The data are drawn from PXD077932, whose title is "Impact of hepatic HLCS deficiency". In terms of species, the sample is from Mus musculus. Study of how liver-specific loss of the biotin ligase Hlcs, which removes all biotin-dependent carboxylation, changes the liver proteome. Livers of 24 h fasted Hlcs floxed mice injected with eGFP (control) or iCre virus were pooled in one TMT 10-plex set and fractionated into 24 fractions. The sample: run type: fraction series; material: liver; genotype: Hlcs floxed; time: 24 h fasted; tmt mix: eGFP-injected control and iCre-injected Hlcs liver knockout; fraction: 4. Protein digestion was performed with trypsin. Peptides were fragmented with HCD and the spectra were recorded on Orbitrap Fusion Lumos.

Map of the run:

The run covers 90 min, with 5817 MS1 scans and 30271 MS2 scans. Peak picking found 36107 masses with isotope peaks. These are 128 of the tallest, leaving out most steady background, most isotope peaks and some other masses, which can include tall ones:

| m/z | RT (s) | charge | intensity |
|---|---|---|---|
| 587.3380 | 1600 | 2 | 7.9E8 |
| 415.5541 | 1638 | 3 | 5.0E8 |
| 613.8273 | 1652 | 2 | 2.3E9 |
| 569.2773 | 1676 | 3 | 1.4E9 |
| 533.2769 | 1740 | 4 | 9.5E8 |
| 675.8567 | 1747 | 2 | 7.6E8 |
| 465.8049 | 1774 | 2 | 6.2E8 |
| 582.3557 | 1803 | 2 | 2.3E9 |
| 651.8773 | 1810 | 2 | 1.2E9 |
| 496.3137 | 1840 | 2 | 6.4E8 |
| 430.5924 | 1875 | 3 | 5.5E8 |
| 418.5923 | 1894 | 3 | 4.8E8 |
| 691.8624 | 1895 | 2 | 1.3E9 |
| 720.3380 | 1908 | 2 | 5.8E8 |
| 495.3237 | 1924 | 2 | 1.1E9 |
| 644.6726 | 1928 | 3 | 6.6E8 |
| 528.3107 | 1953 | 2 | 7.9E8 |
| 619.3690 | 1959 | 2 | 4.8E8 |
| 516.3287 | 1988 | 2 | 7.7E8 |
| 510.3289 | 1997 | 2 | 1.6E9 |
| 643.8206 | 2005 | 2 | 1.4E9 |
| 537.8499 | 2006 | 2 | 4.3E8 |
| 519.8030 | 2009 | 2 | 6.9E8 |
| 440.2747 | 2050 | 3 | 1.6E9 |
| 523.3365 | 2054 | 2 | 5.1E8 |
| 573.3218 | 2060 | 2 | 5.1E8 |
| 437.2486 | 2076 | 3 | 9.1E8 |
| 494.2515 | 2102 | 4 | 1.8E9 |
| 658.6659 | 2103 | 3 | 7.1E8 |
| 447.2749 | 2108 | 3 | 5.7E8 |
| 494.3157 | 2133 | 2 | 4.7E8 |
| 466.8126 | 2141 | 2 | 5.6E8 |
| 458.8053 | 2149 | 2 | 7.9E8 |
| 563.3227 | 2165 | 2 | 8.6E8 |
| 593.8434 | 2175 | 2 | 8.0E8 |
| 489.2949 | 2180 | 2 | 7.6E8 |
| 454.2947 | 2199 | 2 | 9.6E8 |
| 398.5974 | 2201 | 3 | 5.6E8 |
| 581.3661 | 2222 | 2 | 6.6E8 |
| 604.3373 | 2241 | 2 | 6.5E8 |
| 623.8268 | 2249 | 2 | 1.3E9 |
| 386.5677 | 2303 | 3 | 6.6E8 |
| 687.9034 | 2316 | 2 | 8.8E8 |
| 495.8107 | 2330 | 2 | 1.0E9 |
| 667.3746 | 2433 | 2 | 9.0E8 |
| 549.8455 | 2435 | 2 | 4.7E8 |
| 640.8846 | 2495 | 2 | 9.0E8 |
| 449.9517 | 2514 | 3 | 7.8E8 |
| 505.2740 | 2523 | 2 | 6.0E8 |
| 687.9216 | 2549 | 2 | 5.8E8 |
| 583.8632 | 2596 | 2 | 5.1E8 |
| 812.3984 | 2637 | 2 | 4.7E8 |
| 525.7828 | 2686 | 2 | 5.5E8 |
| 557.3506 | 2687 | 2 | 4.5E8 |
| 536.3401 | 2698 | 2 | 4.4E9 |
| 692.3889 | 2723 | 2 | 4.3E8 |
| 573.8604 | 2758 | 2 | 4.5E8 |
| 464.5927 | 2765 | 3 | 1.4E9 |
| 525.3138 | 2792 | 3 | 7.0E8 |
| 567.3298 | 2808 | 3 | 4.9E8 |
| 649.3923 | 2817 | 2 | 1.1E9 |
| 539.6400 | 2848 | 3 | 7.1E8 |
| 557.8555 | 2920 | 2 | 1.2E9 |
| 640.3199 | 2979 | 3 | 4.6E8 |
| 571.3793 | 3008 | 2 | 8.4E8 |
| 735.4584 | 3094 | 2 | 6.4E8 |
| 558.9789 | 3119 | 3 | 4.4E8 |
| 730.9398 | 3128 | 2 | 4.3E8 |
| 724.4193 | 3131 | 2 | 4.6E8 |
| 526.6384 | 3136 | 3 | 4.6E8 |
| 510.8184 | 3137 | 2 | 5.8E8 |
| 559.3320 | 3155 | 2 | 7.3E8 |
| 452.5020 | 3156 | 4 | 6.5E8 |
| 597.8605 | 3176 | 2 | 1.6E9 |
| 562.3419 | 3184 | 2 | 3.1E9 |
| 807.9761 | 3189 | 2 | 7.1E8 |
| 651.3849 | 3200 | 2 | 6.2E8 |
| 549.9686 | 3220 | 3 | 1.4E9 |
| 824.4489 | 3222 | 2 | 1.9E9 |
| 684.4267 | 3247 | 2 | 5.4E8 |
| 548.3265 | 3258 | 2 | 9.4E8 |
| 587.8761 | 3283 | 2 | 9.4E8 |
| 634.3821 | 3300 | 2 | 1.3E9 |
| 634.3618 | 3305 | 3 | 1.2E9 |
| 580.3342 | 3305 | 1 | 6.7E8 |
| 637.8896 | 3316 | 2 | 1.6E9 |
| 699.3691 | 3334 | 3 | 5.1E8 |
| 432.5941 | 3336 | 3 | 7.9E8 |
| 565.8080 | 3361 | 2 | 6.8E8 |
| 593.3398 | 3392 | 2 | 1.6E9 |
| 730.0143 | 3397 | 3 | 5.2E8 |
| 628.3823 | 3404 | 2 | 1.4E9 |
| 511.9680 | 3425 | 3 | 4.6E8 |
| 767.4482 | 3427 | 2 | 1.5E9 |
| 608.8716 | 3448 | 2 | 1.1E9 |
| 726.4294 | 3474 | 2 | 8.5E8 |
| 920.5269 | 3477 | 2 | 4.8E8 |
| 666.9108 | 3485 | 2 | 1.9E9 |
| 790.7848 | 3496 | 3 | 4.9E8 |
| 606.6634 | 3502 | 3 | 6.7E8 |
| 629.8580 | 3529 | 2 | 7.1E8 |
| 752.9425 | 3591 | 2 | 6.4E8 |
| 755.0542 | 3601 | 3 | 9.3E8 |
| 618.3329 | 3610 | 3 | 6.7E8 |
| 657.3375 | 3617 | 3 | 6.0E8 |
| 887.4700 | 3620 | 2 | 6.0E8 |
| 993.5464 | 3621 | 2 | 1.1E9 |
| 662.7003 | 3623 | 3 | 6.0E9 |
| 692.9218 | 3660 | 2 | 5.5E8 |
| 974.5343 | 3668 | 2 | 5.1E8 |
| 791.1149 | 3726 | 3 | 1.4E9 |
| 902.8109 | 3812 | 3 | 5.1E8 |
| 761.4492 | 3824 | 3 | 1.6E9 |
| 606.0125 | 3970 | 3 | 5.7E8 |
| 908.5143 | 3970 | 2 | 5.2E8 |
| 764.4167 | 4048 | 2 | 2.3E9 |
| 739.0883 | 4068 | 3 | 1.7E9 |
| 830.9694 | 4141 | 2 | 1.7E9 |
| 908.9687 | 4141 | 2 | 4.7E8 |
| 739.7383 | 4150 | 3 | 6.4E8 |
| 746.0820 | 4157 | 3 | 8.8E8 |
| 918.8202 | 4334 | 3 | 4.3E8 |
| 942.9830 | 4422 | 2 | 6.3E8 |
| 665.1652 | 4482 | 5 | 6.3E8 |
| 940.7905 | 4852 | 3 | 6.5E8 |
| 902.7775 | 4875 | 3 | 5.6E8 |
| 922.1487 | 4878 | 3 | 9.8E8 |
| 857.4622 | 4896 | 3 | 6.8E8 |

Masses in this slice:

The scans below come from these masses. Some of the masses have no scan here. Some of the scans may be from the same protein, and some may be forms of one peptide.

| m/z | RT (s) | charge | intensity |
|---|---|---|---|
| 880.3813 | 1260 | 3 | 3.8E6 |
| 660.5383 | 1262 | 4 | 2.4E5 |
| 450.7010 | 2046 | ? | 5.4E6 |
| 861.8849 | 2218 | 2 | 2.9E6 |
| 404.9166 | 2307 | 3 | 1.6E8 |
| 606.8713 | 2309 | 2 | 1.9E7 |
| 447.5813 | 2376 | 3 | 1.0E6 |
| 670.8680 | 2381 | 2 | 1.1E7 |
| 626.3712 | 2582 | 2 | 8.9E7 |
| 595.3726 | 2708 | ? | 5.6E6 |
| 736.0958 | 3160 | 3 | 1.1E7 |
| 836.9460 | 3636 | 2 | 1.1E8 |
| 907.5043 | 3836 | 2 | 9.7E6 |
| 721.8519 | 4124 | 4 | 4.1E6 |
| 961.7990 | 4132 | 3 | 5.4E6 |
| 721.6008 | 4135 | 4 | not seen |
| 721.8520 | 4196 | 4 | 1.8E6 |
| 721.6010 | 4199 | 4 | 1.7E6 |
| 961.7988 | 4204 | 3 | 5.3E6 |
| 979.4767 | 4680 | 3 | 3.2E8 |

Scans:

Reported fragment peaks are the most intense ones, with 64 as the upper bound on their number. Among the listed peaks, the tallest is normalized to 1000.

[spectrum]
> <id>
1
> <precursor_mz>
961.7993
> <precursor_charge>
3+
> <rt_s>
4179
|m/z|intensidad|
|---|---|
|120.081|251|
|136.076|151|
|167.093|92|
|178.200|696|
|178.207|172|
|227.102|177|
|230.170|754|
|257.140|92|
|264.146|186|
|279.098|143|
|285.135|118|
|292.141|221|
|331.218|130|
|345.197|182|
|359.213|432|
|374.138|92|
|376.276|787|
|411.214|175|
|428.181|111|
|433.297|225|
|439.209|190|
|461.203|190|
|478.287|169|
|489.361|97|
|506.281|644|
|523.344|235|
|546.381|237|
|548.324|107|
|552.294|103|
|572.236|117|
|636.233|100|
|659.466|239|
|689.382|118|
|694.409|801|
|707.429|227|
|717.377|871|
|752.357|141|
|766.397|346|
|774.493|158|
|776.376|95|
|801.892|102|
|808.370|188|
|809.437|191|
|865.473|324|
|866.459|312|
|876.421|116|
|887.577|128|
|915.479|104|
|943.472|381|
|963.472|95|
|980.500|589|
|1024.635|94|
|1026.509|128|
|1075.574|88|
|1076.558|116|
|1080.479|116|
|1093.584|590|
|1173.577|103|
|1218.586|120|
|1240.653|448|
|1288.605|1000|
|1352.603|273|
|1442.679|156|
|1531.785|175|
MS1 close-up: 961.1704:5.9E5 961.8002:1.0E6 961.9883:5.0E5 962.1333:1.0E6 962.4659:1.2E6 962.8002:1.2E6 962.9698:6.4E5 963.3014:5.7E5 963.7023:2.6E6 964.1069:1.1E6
Assigned peaks: y1 = 376.276, y2 = 523.344, y4 = 694.409, y5 = 809.437, y6 = 866.459, y7 = 980.500, y8 = 1093.584, y9 = 1240.653, y12 = 1531.785, y12(2+) = 766.397, b1 = 359.213, b2 = 506.281, b4 = 717.377, b6 = 943.472, b9 = 1352.603, y7-17 = 963.472, y8-17 = 1076.558, b7-64 = 1026.509, b8-64 = 1173.577, b9-64 = 1288.605, b11-64 = 1442.679, a1 = 331.218, a2 = 478.287, a4 = 689.382, a6 = 915.479, int(PE) = 227.102, int(HF-28) = 257.140, int(HF) = 285.135, int(PGH) = 292.141, int(PEM[Oxidation]) = 374.138, int(PGHF) = 439.209, int(PGHFL) = 552.294, int(PEM[Oxidation]FD) = 636.233, imm(F) = 120.081, intact tag = 230.170
Peptide: [TMT6plex]-EFPNPEM[Oxidation]FDPGHFLNGN[Deamidated]GNFK[TMT6plex] [confident, 98%]
From: Cytochrome P450 2C29 (Cyp2c29, Q64458)

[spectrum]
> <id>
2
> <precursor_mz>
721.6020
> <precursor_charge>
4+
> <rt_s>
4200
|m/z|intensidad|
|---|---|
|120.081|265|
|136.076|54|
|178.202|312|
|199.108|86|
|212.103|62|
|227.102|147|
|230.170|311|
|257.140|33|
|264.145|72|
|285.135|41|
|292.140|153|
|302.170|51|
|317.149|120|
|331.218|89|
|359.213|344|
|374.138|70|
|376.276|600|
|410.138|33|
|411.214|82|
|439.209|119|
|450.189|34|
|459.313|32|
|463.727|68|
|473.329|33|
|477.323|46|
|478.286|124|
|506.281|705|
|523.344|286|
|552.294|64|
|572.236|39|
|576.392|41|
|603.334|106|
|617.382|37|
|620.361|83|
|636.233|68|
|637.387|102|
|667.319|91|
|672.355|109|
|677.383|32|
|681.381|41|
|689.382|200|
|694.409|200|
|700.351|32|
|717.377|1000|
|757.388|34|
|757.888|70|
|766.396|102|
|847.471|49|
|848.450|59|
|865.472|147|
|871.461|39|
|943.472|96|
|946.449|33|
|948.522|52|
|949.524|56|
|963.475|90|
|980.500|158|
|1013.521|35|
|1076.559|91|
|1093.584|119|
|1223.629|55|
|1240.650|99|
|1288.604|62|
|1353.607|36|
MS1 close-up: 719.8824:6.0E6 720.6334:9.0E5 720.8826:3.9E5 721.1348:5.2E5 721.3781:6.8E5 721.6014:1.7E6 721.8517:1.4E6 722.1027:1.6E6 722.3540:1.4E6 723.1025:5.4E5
The same neutral mass as scan 1, at another charge and at about the same time. A modification may sit on another residue here, which would move the fragments between the two sites. The peaks in common include scan 1's b6, y1, y2, y4, y7, y8, y9 and y12(2+).
Assigned peaks: y1 = 376.276, y2 = 523.344, y3 = 637.387, y4 = 694.409, y6 = 865.472, y7 = 980.500, y8 = 1093.584, y9 = 1240.650, y12(2+) = 766.396, b1 = 359.213, b2 = 506.281, b3 = 603.334, b4 = 717.377, b6 = 943.472, y3-17 = 620.361, y4-17 = 677.383, y6-17 = 848.450, y7-17 = 963.475, y8-17 = 1076.559, y9-17 = 1223.629, y12-17(2+) = 757.888, b4-17 = 700.351, b9-64 = 1288.604, a1 = 331.218, a2 = 478.286, a4 = 689.382, int(PE-28) = 199.108, int(PN) = 212.103, int(PE) = 227.102, int(HF-28) = 257.140, int(HF) = 285.135, int(PGH) = 292.140, int(PEM[Oxidation]) = 374.138, int(M[Oxidation]FD) = 410.138, int(PGHF) = 439.209, int(PGHFL) = 552.294, int(PEM[Oxidation]FD) = 636.233, int(PGHFLN[Deamidated]) = 667.319, imm(F) = 120.081, intact tag = 230.170
Peptide: [TMT6plex]-EFPNPEM[Oxidation]FDPGHFLN[Deamidated]GNGNFK[TMT6plex] [probable, 85%]; [TMT6plex]-EFPNPEM[Oxidation]FDPGHFLNGN[Deamidated]GNFK[TMT6plex] [unlikely, 10%]
From: Cytochrome P450 2C29 (Cyp2c29, Q64458)

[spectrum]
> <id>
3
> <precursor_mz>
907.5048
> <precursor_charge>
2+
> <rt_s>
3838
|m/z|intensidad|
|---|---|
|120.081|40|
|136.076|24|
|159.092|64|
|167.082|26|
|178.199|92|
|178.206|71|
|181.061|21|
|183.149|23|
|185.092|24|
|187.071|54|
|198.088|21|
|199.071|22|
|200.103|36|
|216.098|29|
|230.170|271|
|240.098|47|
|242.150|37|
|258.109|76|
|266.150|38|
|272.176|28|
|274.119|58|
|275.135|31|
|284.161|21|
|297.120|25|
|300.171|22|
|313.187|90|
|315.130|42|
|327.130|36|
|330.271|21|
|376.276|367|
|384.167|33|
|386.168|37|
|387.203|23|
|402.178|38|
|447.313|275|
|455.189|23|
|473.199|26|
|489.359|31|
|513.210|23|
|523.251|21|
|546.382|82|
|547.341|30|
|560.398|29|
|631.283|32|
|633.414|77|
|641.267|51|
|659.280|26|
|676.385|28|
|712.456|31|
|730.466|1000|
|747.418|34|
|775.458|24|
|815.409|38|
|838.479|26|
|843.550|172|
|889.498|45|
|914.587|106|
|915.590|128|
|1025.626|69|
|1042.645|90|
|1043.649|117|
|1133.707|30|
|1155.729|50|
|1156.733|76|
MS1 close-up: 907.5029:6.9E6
Assigned peaks: y1 = 376.276, y2 = 447.313, y3 = 546.382, y4 = 633.414, y5 = 730.466, y6 = 843.550, y7 = 914.587, y8 = 1042.645, y9 = 1155.729, b3 = 258.109, b4 = 386.168, b5 = 473.199, b6 = 659.280, y5-18 = 712.456, y8-17 = 1025.626, b3-18 = 240.098, b5-18 = 455.189, b6-18 = 641.267, a6 = 631.283, int(PS-18) = 167.082, int(PS) = 185.092, int(GE) = 187.071, int(QS-18) = 198.088, int(QA) = 200.103, int(QS) = 216.098, int(IQ) = 242.150, int(PSV-18) = 266.150, int(WI-28) = 272.176, int(SW) = 274.119, int(PSV) = 284.161, int(GEQ-18) = 297.120, int(WI) = 300.171, int(IQA) = 313.187, int(GEQ) = 315.130, int(QSW-18) = 384.167, int(SWI) = 387.203, int(QSW) = 402.178, imm(W) = 159.092, intact tag = 230.170, y8 13C = 1043.649
Peptide: AGEQSWIQALPSVAK[TMT6plex] [confident, 99%]
From: D-glutamate cyclase, mitochondrial (Dglucy, Q8BH86)

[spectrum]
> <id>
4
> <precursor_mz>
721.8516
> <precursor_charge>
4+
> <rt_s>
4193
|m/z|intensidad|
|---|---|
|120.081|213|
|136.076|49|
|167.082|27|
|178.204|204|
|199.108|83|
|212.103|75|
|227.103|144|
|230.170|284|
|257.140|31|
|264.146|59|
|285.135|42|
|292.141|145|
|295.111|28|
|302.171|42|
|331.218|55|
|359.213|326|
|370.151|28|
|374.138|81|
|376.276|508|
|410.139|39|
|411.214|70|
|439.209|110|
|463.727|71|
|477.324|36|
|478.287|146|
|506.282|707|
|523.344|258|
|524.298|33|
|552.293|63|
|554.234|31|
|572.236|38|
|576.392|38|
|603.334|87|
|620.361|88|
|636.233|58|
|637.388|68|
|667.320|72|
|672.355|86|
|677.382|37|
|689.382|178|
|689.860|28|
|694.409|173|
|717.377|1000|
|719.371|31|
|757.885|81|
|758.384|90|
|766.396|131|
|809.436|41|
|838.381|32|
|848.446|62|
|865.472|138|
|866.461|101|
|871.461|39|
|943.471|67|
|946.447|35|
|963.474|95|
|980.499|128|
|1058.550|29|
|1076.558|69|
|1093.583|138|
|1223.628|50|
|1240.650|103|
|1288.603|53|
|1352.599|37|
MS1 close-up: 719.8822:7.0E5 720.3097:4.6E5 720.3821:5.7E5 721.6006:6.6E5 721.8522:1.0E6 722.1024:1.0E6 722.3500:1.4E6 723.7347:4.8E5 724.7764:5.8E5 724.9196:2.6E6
Assigned peaks: y1 = 376.276, y2 = 523.344, y3 = 637.388, y4 = 694.409, y5 = 809.436, y6 = 866.461, y7 = 980.499, y8 = 1093.583, y9 = 1240.650, y12(2+) = 766.396, b1 = 359.213, b2 = 506.282, b3 = 603.334, b4 = 717.377, b6 = 943.471, b9 = 1352.599, y3-17 = 620.361, y4-17 = 677.382, y7-17 = 963.474, y8-17 = 1076.558, y9-17 = 1223.628, y12-17(2+) = 757.885, b9-64 = 1288.603, a1 = 331.218, a2 = 478.287, a4 = 689.382, int(PE-28) = 199.108, int(PN) = 212.103, int(PE) = 227.103, int(HF-28) = 257.140, int(HF) = 285.135, int(PGH) = 292.141, int(M[Oxidation]F) = 295.111, int(PEM[Oxidation]) = 374.138, int(M[Oxidation]FD) = 410.139, int(PGHF) = 439.209, int(PGHFL) = 552.293, int(PEM[Oxidation]FD) = 636.233, imm(F) = 120.081, intact tag = 230.170, y12-17(2+) 13C = 758.384
Peptide: [TMT6plex]-EFPNPEM[Oxidation]FDPGHFLNGN[Deamidated]GNFK[TMT6plex] selected as M+1 [probable, 85%]
From: Cytochrome P450 2C29 (Cyp2c29, Q64458)

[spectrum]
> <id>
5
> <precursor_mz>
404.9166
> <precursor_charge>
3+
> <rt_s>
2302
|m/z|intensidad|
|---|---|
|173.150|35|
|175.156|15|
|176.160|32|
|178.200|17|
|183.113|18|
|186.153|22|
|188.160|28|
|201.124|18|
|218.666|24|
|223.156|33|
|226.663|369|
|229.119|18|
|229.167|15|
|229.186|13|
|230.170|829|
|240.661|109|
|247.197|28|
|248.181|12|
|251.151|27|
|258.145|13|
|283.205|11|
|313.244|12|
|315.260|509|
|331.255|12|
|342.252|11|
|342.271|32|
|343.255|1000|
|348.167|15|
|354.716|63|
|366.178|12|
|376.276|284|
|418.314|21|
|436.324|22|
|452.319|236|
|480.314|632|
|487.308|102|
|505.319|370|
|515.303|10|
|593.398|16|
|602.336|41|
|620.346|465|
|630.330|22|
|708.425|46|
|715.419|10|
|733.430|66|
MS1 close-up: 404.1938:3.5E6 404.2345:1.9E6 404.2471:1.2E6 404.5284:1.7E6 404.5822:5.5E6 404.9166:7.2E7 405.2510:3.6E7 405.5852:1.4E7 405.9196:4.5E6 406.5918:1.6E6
Assigned peaks: y1 = 376.276, y2 = 505.319, b1 = 343.255, b5 = 708.425, y2-18 = 487.308, a1 = 315.260, int(PNGP) = 366.178, intact tag = 230.170
Peptide: [TMT6plex]-LPNGPEK[TMT6plex] [probable, 85%]
From: Adenomatous polyposis coli protein 2 (Apc2, Q9Z1K7)

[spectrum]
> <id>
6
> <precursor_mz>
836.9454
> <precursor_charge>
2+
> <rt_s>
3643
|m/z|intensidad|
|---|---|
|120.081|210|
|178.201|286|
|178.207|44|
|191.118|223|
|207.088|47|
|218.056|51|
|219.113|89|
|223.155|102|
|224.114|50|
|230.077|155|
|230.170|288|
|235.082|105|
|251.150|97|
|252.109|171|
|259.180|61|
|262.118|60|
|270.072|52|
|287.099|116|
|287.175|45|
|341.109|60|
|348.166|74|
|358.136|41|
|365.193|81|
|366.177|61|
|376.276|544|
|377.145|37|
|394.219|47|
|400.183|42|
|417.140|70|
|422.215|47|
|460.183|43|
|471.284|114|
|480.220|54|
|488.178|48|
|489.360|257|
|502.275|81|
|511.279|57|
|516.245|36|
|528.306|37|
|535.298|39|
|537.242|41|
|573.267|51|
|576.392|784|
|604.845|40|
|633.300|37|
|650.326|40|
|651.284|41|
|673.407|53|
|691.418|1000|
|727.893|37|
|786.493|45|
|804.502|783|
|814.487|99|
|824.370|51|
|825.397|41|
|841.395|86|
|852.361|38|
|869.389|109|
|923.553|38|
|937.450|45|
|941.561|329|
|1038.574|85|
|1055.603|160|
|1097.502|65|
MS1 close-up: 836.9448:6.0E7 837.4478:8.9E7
Assigned peaks: none
Peptide: none found

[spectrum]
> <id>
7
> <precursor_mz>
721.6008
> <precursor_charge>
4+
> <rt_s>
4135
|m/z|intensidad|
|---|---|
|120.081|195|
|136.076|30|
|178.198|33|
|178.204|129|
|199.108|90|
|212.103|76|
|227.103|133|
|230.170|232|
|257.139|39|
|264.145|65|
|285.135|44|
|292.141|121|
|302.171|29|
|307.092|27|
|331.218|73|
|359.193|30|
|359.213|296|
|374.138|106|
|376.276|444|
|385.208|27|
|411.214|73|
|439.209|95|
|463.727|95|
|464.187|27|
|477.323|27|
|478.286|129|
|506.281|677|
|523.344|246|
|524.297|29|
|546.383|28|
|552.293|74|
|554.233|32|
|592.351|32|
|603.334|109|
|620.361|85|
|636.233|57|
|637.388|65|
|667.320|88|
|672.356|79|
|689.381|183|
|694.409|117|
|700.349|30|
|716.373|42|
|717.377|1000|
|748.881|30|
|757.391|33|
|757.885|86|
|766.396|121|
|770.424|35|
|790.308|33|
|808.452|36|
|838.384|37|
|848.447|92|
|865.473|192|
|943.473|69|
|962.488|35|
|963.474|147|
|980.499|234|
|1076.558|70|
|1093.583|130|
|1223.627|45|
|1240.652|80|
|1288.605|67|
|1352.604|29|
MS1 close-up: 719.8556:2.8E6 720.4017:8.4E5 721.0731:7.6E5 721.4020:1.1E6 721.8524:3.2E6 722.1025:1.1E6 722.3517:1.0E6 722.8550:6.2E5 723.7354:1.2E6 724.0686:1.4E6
The same neutral mass as scan 1, in a different charge state. A modification may sit on another residue here, which would move the fragments between the two sites. Recurring here: scan 1's b9, y1, y2, y4, y7, y8, y9 and y12(2+).
Assigned peaks: y1 = 376.276, y2 = 523.344, y3 = 637.388, y4 = 694.409, y5 = 808.452, y6 = 865.473, y7 = 980.499, y8 = 1093.583, y9 = 1240.652, y12(2+) = 766.396, b1 = 359.213, b2 = 506.281, b3 = 603.334, b4 = 717.377, b6 = 943.473, b9 = 1352.604, y3-17 = 620.361, y6-17 = 848.447, y7-17 = 963.474, y8-17 = 1076.558, y9-17 = 1223.627, y12-17(2+) = 757.885, b4-17 = 700.349, b9-64 = 1288.605, a1 = 331.218, a2 = 478.286, a4 = 689.381, int(PE-28) = 199.108, int(PN) = 212.103, int(PE) = 227.103, int(HF-28) = 257.139, int(HF) = 285.135, int(PGH) = 292.141, int(PEM[Oxidation]) = 374.138, int(PGHF) = 439.209, int(PGHFL) = 552.293, int(PEM[Oxidation]FD) = 636.233, int(PGHFLN[Deamidated]) = 667.320, imm(F) = 120.081, intact tag = 230.170
Peptide: [TMT6plex]-EFPNPEM[Oxidation]FDPGHFLN[Deamidated]GNGNFK[TMT6plex] [confident, 98%]
From: Cytochrome P450 2C29 (Cyp2c29, Q64458)

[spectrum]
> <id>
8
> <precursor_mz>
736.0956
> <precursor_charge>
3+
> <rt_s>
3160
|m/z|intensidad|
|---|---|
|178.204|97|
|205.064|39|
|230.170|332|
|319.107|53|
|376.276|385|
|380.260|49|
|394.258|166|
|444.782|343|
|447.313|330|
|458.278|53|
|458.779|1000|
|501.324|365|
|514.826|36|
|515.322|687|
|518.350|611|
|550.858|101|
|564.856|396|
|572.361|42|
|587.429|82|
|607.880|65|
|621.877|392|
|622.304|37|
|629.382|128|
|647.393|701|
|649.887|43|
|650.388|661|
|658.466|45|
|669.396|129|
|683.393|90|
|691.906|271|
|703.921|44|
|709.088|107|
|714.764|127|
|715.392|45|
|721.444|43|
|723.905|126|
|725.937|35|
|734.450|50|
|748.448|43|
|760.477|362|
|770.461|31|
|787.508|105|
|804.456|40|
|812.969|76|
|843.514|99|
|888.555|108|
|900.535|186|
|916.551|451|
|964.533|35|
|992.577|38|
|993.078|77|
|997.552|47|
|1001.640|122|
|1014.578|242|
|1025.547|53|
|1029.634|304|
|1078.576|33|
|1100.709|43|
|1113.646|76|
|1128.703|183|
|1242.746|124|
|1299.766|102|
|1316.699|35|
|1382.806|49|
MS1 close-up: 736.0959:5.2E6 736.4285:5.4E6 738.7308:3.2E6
Assigned peaks: y1 = 376.276, y2 = 447.313, y3 = 518.350, y4 = 647.393, y5 = 760.477, y7 = 964.533, y8 = 1078.576, b1 = 587.429, b2 = 658.466, b3 = 787.508, b3(2+) = 394.258, b4 = 916.551, b4(2+) = 458.779, b5 = 1029.634, b5(2+) = 515.322, b6 = 1128.703, b6(2+) = 564.856, b7 = 1242.746, b7(2+) = 621.877, b8 = 1299.766, b8(2+) = 650.388, b9(2+) = 723.905, y3-17 = 501.324, y4-18 = 629.382, y6-64 = 843.514, y7-64 = 900.535, y8-64 = 1014.578, y9-64 = 1113.646, b9-64 = 1382.806, b9-17(2+) = 715.392, a4 = 888.555, a5 = 1001.640, a6 = 1100.709, precursor-64(3+) = 714.764, int(GM[Oxidation]) = 205.064, int(NGM[Oxidation]) = 319.107, intact tag = 230.170
Peptide: [TMT6plex]-K[TMT6plex]AEEIVNGM[Oxidation]IEAAK[TMT6plex] [confident, 99%]
From: Alanine--tRNA ligase, cytoplasmic (Aars1, Q8BGQ7)

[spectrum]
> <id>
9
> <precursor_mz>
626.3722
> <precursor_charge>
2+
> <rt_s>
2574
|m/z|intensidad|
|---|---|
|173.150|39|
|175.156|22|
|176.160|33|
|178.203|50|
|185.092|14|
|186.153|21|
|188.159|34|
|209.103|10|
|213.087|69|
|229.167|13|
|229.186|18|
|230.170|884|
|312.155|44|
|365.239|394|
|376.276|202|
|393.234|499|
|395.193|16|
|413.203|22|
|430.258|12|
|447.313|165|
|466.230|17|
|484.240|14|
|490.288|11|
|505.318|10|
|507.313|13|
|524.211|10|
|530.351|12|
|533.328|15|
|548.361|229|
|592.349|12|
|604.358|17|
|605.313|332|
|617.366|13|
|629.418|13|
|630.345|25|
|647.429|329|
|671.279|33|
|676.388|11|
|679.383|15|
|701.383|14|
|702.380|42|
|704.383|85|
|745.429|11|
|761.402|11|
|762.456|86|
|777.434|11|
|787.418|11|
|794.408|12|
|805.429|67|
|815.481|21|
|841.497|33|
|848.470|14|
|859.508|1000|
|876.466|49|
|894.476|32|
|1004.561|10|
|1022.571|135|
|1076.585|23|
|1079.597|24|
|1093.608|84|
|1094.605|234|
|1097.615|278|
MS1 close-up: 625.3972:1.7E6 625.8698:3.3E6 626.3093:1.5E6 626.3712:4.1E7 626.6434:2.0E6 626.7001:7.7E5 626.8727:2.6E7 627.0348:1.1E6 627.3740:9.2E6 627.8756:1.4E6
Assigned peaks: y1 = 376.276, y2 = 447.313, y3 = 548.361, y4 = 647.429, y5 = 762.456, y6 = 859.508, y6(2+) = 430.258, b1 = 393.234, b2 = 490.288, b3 = 605.313, b4 = 704.383, b5 = 805.429, b6 = 876.466, y3-18 = 530.351, y4-18 = 629.418, y5-17 = 745.429, y6-18 = 841.497, b5-18 = 787.418, a1 = 365.239, a4 = 676.388, a5 = 777.434, a6 = 848.470, precursor-18(2+) = 617.366, int(PD-28) = 185.092, int(PD) = 213.087, int(PDV) = 312.155, int(PDVT) = 413.203, int(PDVTA) = 484.240, intact tag = 230.170
Peptide: [TMT6plex]-YPDVTAK[TMT6plex] [confident, 99%]
From: Cytochrome P450 2C29 (Cyp2c29, Q64458) (or a close relative)

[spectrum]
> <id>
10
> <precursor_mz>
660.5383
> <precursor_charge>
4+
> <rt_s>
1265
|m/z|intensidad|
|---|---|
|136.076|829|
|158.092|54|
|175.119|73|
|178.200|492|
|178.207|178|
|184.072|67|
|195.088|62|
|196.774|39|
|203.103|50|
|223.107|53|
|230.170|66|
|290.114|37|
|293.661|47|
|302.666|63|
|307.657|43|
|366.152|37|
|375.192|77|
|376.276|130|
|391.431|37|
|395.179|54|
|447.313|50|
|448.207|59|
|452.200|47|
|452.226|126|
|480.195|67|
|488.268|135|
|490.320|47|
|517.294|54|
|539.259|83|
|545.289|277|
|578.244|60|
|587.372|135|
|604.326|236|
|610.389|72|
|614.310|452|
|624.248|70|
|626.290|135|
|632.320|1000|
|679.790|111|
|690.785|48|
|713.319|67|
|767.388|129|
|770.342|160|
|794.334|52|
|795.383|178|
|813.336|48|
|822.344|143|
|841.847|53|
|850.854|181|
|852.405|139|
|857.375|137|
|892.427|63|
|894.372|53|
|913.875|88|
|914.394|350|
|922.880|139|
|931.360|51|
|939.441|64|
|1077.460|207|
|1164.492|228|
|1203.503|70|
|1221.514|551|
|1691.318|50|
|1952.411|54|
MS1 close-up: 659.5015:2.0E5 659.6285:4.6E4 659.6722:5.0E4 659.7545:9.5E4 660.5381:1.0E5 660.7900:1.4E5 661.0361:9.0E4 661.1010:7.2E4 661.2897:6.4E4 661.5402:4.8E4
Assigned peaks: y1 = 175.119, y4 = 452.226, y5 = 539.259, y6 = 626.290, y7 = 713.319, y8 = 770.342, y9 = 857.375, y10 = 914.394, y11 = 1077.460, y12 = 1164.492, y13 = 1221.514, y14(2+) = 679.790, y19(2+) = 822.344, y20(2+) = 850.854, y21(2+) = 894.372, y22(2+) = 922.880, b4 = 488.268, b5 = 545.289, b6 = 632.320, b7 = 795.383, b8 = 852.405, b9 = 939.441, y1-17 = 158.092, y13-18 = 1203.503, y19-18(2+) = 813.336, y20-18(2+) = 841.847, y22-18(2+) = 913.875, b6-18 = 614.310, a5 = 517.294, a6 = 604.326, a7 = 767.388, int(GH) = 195.088, imm(Y) = 136.076, intact tag = 230.170
Peptide: [TMT6plex]-GSGGGSYGSGGGGGGHGSYGSGSSSGGYR [confident, 99%]
From: Keratin, type II cytoskeletal 1 (KRT1, P04264, Homo sapiens) (or a close relative), a common contaminant

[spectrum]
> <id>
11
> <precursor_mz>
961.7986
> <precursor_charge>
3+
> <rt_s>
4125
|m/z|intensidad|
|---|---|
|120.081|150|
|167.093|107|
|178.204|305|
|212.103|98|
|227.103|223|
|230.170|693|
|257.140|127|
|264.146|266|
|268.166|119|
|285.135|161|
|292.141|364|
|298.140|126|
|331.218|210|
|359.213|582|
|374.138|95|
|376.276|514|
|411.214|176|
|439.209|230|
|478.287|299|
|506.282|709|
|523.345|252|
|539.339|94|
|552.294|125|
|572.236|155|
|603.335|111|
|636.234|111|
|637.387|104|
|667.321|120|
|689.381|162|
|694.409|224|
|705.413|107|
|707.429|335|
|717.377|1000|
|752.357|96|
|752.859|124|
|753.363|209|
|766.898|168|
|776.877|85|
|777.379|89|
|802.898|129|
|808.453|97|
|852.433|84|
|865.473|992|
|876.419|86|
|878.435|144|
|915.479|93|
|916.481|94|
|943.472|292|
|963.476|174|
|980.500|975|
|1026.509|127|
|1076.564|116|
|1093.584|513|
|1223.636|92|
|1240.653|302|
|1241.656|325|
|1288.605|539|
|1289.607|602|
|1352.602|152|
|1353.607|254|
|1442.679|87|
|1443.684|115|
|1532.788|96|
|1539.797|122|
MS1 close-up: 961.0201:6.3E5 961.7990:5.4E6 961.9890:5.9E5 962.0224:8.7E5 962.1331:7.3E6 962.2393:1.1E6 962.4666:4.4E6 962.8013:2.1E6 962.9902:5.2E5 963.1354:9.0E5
The same neutral mass as scan 7, in a different charge state and at about the same time. The peaks in common include that scan's y2, y3, y4, y5, y6, y7, y8 and y9.
Assigned peaks: y1 = 376.276, y2 = 523.345, y3 = 637.387, y4 = 694.409, y5 = 808.453, y6 = 865.473, y7 = 980.500, y8 = 1093.584, y9 = 1240.653, b1 = 359.213, b2 = 506.282, b3 = 603.335, b4 = 717.377, b6 = 943.472, b9 = 1352.602, y7-17 = 963.476, y8-17 = 1076.564, y9-17 = 1223.636, b7-64 = 1026.509, b9-64 = 1288.605, b11-64 = 1442.679, a1 = 331.218, a2 = 478.287, a4 = 689.381, a6 = 915.479, int(PN) = 212.103, int(PE) = 227.103, int(HF-28) = 257.140, int(HF) = 285.135, int(PGH) = 292.141, int(PEM[Oxidation]) = 374.138, int(PGHF) = 439.209, int(PGHFL) = 552.294, int(PEM[Oxidation]FD) = 636.234, int(PGHFLN[Deamidated]) = 667.321, imm(F) = 120.081, intact tag = 230.170, a6 13C = 916.481, y9 13C = 1241.656, b9-64 13C = 1289.607, b11-64 13C = 1443.684
Peptide: [TMT6plex]-EFPNPEM[Oxidation]FDPGHFLN[Deamidated]GNGNFK[TMT6plex] [probable, 95%]
From: Cytochrome P450 2C29 (Cyp2c29, Q64458)

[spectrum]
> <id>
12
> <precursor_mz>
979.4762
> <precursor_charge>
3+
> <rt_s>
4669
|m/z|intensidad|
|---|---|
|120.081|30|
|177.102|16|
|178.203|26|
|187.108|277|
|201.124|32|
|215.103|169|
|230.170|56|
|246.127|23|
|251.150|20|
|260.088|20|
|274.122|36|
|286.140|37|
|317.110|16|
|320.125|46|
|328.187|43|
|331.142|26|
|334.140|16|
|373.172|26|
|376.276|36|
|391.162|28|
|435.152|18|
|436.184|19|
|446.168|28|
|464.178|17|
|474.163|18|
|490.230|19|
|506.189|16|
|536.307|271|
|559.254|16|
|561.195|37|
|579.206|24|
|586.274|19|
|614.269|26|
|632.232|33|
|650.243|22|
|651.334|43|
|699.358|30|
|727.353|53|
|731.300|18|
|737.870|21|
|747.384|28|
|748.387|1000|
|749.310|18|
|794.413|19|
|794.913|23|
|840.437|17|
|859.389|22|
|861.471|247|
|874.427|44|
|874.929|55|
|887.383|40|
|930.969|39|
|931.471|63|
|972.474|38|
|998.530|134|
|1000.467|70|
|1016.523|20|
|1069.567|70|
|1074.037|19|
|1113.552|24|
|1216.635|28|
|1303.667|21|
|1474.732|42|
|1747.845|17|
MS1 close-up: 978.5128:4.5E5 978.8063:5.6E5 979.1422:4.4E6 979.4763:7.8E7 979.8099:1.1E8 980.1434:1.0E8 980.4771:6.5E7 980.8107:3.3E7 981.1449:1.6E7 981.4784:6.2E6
Assigned peaks: none
Peptide: no peptide assigned

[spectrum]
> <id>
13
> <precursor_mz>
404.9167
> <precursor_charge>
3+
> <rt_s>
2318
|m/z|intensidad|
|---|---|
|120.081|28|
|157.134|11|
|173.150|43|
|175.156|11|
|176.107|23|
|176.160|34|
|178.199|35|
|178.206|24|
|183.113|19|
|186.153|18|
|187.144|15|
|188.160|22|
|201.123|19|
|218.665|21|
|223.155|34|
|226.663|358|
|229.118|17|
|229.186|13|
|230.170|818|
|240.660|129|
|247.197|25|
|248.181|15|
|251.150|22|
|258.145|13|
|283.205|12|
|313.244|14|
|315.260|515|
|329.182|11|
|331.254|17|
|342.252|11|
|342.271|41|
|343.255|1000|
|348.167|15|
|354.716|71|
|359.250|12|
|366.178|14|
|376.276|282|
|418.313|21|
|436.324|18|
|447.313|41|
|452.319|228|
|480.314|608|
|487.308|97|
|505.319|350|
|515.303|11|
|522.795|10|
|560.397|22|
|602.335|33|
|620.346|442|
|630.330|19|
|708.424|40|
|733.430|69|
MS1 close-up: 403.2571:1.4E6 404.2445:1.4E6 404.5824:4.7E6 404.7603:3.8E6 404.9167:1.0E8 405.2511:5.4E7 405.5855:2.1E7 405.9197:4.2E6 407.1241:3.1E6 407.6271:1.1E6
The same precursor as scan 5 and at about the same time. Shared peaks include scan 5's b1, b5, y1 and y2.
Assigned peaks: y1 = 376.276, y2 = 505.319, b1 = 343.255, b5 = 708.424, y1-17 = 359.250, y2-18 = 487.308, a1 = 315.260, int(PNGP) = 366.178, intact tag = 230.170
Peptide: [TMT6plex]-LPNGPEK[TMT6plex] [likely, 80%]
From: Adenomatous polyposis coli protein 2 (Apc2, Q9Z1K7), if the peptide is right

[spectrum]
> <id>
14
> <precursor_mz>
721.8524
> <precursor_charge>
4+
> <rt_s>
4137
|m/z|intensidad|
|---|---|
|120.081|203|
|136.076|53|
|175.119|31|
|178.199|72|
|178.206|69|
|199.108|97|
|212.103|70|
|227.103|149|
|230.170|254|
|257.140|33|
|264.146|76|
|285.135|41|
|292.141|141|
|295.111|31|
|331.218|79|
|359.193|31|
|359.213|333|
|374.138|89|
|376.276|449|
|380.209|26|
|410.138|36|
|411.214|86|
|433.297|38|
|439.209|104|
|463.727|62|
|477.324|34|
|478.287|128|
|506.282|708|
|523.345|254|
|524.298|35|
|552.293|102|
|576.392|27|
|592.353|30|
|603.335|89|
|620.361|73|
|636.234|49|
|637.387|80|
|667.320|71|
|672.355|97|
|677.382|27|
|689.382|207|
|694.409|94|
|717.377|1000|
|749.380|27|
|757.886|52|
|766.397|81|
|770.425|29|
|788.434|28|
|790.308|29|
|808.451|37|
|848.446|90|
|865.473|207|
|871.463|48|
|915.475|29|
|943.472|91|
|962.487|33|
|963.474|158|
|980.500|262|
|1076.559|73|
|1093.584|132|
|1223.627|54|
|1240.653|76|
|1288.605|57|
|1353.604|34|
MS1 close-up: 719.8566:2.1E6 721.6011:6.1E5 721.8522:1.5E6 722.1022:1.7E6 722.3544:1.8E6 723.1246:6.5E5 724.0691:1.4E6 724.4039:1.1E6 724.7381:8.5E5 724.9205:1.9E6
Assigned peaks: y1 = 376.276, y2 = 523.345, y3 = 637.387, y4 = 694.409, y5 = 808.451, y6 = 865.473, y7 = 980.500, y8 = 1093.584, y9 = 1240.653, y12(2+) = 766.397, b1 = 359.213, b2 = 506.282, b3 = 603.335, b4 = 717.377, b6 = 943.472, y3-17 = 620.361, y4-17 = 677.382, y6-17 = 848.446, y7-17 = 963.474, y8-17 = 1076.559, y9-17 = 1223.627, y12-17(2+) = 757.886, b9-64 = 1288.605, a1 = 331.218, a2 = 478.287, a4 = 689.382, a6 = 915.475, int(PE-28) = 199.108, int(PN) = 212.103, int(PE) = 227.103, int(HF-28) = 257.140, int(HF) = 285.135, int(PGH) = 292.141, int(M[Oxidation]F) = 295.111, int(PEM[Oxidation]) = 374.138, int(M[Oxidation]FD) = 410.138, int(PGHF) = 439.209, int(PGHFL) = 552.293, int(PEM[Oxidation]FD) = 636.234, int(PGHFLN[Deamidated]) = 667.320, imm(F) = 120.081, intact tag = 230.170
Peptide: [TMT6plex]-EFPNPEM[Oxidation]FDPGHFLN[Deamidated]GNGNFK[TMT6plex] selected as M+1 [probable, 90%]
From: Cytochrome P450 2C29 (Cyp2c29, Q64458)

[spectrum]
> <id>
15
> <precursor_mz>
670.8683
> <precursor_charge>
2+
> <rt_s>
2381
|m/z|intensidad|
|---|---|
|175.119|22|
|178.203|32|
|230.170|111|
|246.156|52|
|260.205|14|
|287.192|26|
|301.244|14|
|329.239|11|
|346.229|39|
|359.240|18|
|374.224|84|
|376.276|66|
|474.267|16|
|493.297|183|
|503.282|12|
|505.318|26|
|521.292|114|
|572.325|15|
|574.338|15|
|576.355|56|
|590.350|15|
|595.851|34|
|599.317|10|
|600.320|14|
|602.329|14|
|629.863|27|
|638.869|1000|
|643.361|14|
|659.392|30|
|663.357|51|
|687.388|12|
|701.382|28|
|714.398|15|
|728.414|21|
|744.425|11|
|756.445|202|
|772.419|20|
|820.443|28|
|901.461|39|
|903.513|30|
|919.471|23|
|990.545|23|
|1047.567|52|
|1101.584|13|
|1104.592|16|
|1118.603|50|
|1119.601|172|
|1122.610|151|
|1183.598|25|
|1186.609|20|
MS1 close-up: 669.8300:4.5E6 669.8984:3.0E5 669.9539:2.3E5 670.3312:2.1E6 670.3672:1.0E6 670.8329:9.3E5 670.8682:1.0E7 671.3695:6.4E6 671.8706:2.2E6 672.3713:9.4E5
Assigned peaks: y1 = 376.276, y2 = 505.318, y3 = 576.355, y5 = 820.443, b1 = 287.192, b2 = 374.224, b3 = 521.292, y4-64 = 659.392, y5-64 = 756.445, y6-64 = 903.513, y7-64 = 990.545, b3-18 = 503.282, b5-64 = 701.382, b6-64 = 772.419, b7-64 = 901.461, a2 = 346.229, a3 = 493.297, precursor-64(2+) = 638.869, intact tag = 230.170
Peptide: [TMT6plex]-GSFPM[Oxidation]AEK[TMT6plex] [confident, 99%]
From: Cytochrome P450 2C29 (Cyp2c29, Q64458)

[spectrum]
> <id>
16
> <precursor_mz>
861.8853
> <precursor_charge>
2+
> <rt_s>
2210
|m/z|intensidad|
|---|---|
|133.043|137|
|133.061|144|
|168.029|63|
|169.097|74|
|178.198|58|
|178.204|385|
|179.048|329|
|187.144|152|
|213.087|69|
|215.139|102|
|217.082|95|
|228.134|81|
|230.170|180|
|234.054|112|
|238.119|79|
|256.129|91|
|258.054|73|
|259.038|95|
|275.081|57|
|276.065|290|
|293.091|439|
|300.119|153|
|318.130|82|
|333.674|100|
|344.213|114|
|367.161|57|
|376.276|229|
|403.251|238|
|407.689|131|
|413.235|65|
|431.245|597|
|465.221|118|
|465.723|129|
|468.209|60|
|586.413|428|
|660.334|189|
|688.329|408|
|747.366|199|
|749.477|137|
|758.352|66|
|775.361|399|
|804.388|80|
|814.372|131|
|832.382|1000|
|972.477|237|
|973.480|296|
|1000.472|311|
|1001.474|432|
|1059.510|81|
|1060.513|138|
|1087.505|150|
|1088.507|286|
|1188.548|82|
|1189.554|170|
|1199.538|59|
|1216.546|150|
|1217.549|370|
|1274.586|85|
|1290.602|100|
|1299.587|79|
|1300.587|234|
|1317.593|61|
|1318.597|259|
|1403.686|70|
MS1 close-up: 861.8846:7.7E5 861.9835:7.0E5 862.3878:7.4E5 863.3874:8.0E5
Assigned peaks: y1 = 179.048, y2 = 293.091, b2 = 344.213, b3 = 431.245, b5 = 688.329, b6 = 775.361, b7 = 832.382, b9 = 1000.472, b10 = 1087.505, b11 = 1216.546, b12 = 1317.593, y2-18 = 275.081, y2-17 = 276.065, b3-18 = 413.235, b7-18 = 814.372, b12-18 = 1299.587, a3 = 403.251, a5 = 660.334, a6 = 747.366, a7 = 804.388, a9 = 972.477, a10 = 1059.510, a11 = 1188.548, int(PA) = 169.097, int(TL-28) = 187.144, int(TL) = 215.139, int(SE) = 217.082, int(LN) = 228.134, int(PAS-18) = 238.119, int(PAS) = 256.129, int(SET-18) = 300.119, int(SET) = 318.130, imm(C(cam)) = 133.043, intact tag = 230.170
Peptide: [TMT6plex]-GGSPC[Carbamidomethyl]SGPASETLNC[Carbamidomethyl] [confident, 99%]
From: Complement component C8 beta chain (C8b, Q8BH35)

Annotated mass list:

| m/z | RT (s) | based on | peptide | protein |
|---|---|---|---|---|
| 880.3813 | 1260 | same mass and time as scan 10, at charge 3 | [TMT6plex]-GSGGGSYGSGGGGGGHGSYGSGSSSGGYR | KRT1 of Homo sapiens (or a close relative), a contaminant |
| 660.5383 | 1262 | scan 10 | [TMT6plex]-GSGGGSYGSGGGGGGHGSYGSGSSSGGYR | KRT1 of Homo sapiens (or a close relative), a contaminant |
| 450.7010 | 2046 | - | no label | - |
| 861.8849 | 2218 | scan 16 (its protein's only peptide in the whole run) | [TMT6plex]-GGSPC[Carbamidomethyl]SGPASETLNC[Carbamidomethyl] | C8b (rests on one peptide) |
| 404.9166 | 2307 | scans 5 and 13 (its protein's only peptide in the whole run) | [TMT6plex]-LPNGPEK[TMT6plex] | Apc2 (rests on one peptide) |
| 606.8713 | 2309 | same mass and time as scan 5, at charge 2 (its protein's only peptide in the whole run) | [TMT6plex]-LPNGPEK[TMT6plex] | Apc2 (rests on one peptide) |
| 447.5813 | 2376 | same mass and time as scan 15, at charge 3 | [TMT6plex]-GSFPM[Oxidation]AEK[TMT6plex] | Cyp2c29 |
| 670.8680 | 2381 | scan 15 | [TMT6plex]-GSFPM[Oxidation]AEK[TMT6plex] | Cyp2c29 |
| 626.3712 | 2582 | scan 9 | [TMT6plex]-YPDVTAK[TMT6plex] | Cyp2c29 (or a close relative) |
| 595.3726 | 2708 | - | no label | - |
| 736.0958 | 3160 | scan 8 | [TMT6plex]-K[TMT6plex]AEEIVNGM[Oxidation]IEAAK[TMT6plex] | Aars1 |
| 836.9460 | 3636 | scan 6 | no label | - |
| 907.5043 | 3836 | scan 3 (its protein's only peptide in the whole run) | AGEQSWIQALPSVAK[TMT6plex] | Dglucy (rests on one peptide) |
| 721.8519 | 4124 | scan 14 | [TMT6plex]-EFPNPEM[Oxidation]FDPGHFLN[Deamidated]GNGNFK[TMT6plex] selected as M+1 | Cyp2c29 |
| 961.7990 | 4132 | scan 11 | [TMT6plex]-EFPNPEM[Oxidation]FDPGHFLN[Deamidated]GNGNFK[TMT6plex] | Cyp2c29 |
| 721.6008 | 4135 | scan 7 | [TMT6plex]-EFPNPEM[Oxidation]FDPGHFLN[Deamidated]GNGNFK[TMT6plex] | Cyp2c29 |
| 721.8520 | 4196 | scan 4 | [TMT6plex]-EFPNPEM[Oxidation]FDPGHFLNGN[Deamidated]GNFK[TMT6plex] selected as M+1 | Cyp2c29 |
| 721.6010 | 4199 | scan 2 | [TMT6plex]-EFPNPEM[Oxidation]FDPGHFLN[Deamidated]GNGNFK[TMT6plex] (site uncertain) | Cyp2c29 |
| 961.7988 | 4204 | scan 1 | [TMT6plex]-EFPNPEM[Oxidation]FDPGHFLNGN[Deamidated]GNFK[TMT6plex] | Cyp2c29 |
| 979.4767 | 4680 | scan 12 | no label | - |

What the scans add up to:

- Scans 1, 2, 4, 7, 9, 11, 14 and 15: 3 peptides of Cytochrome P450 2C29 (Cyp2c29, Q64458). These scans cover residues 98-105, 316-322 and 400-420 of its 490 residues. 1 of the peptides could also come from a close relative.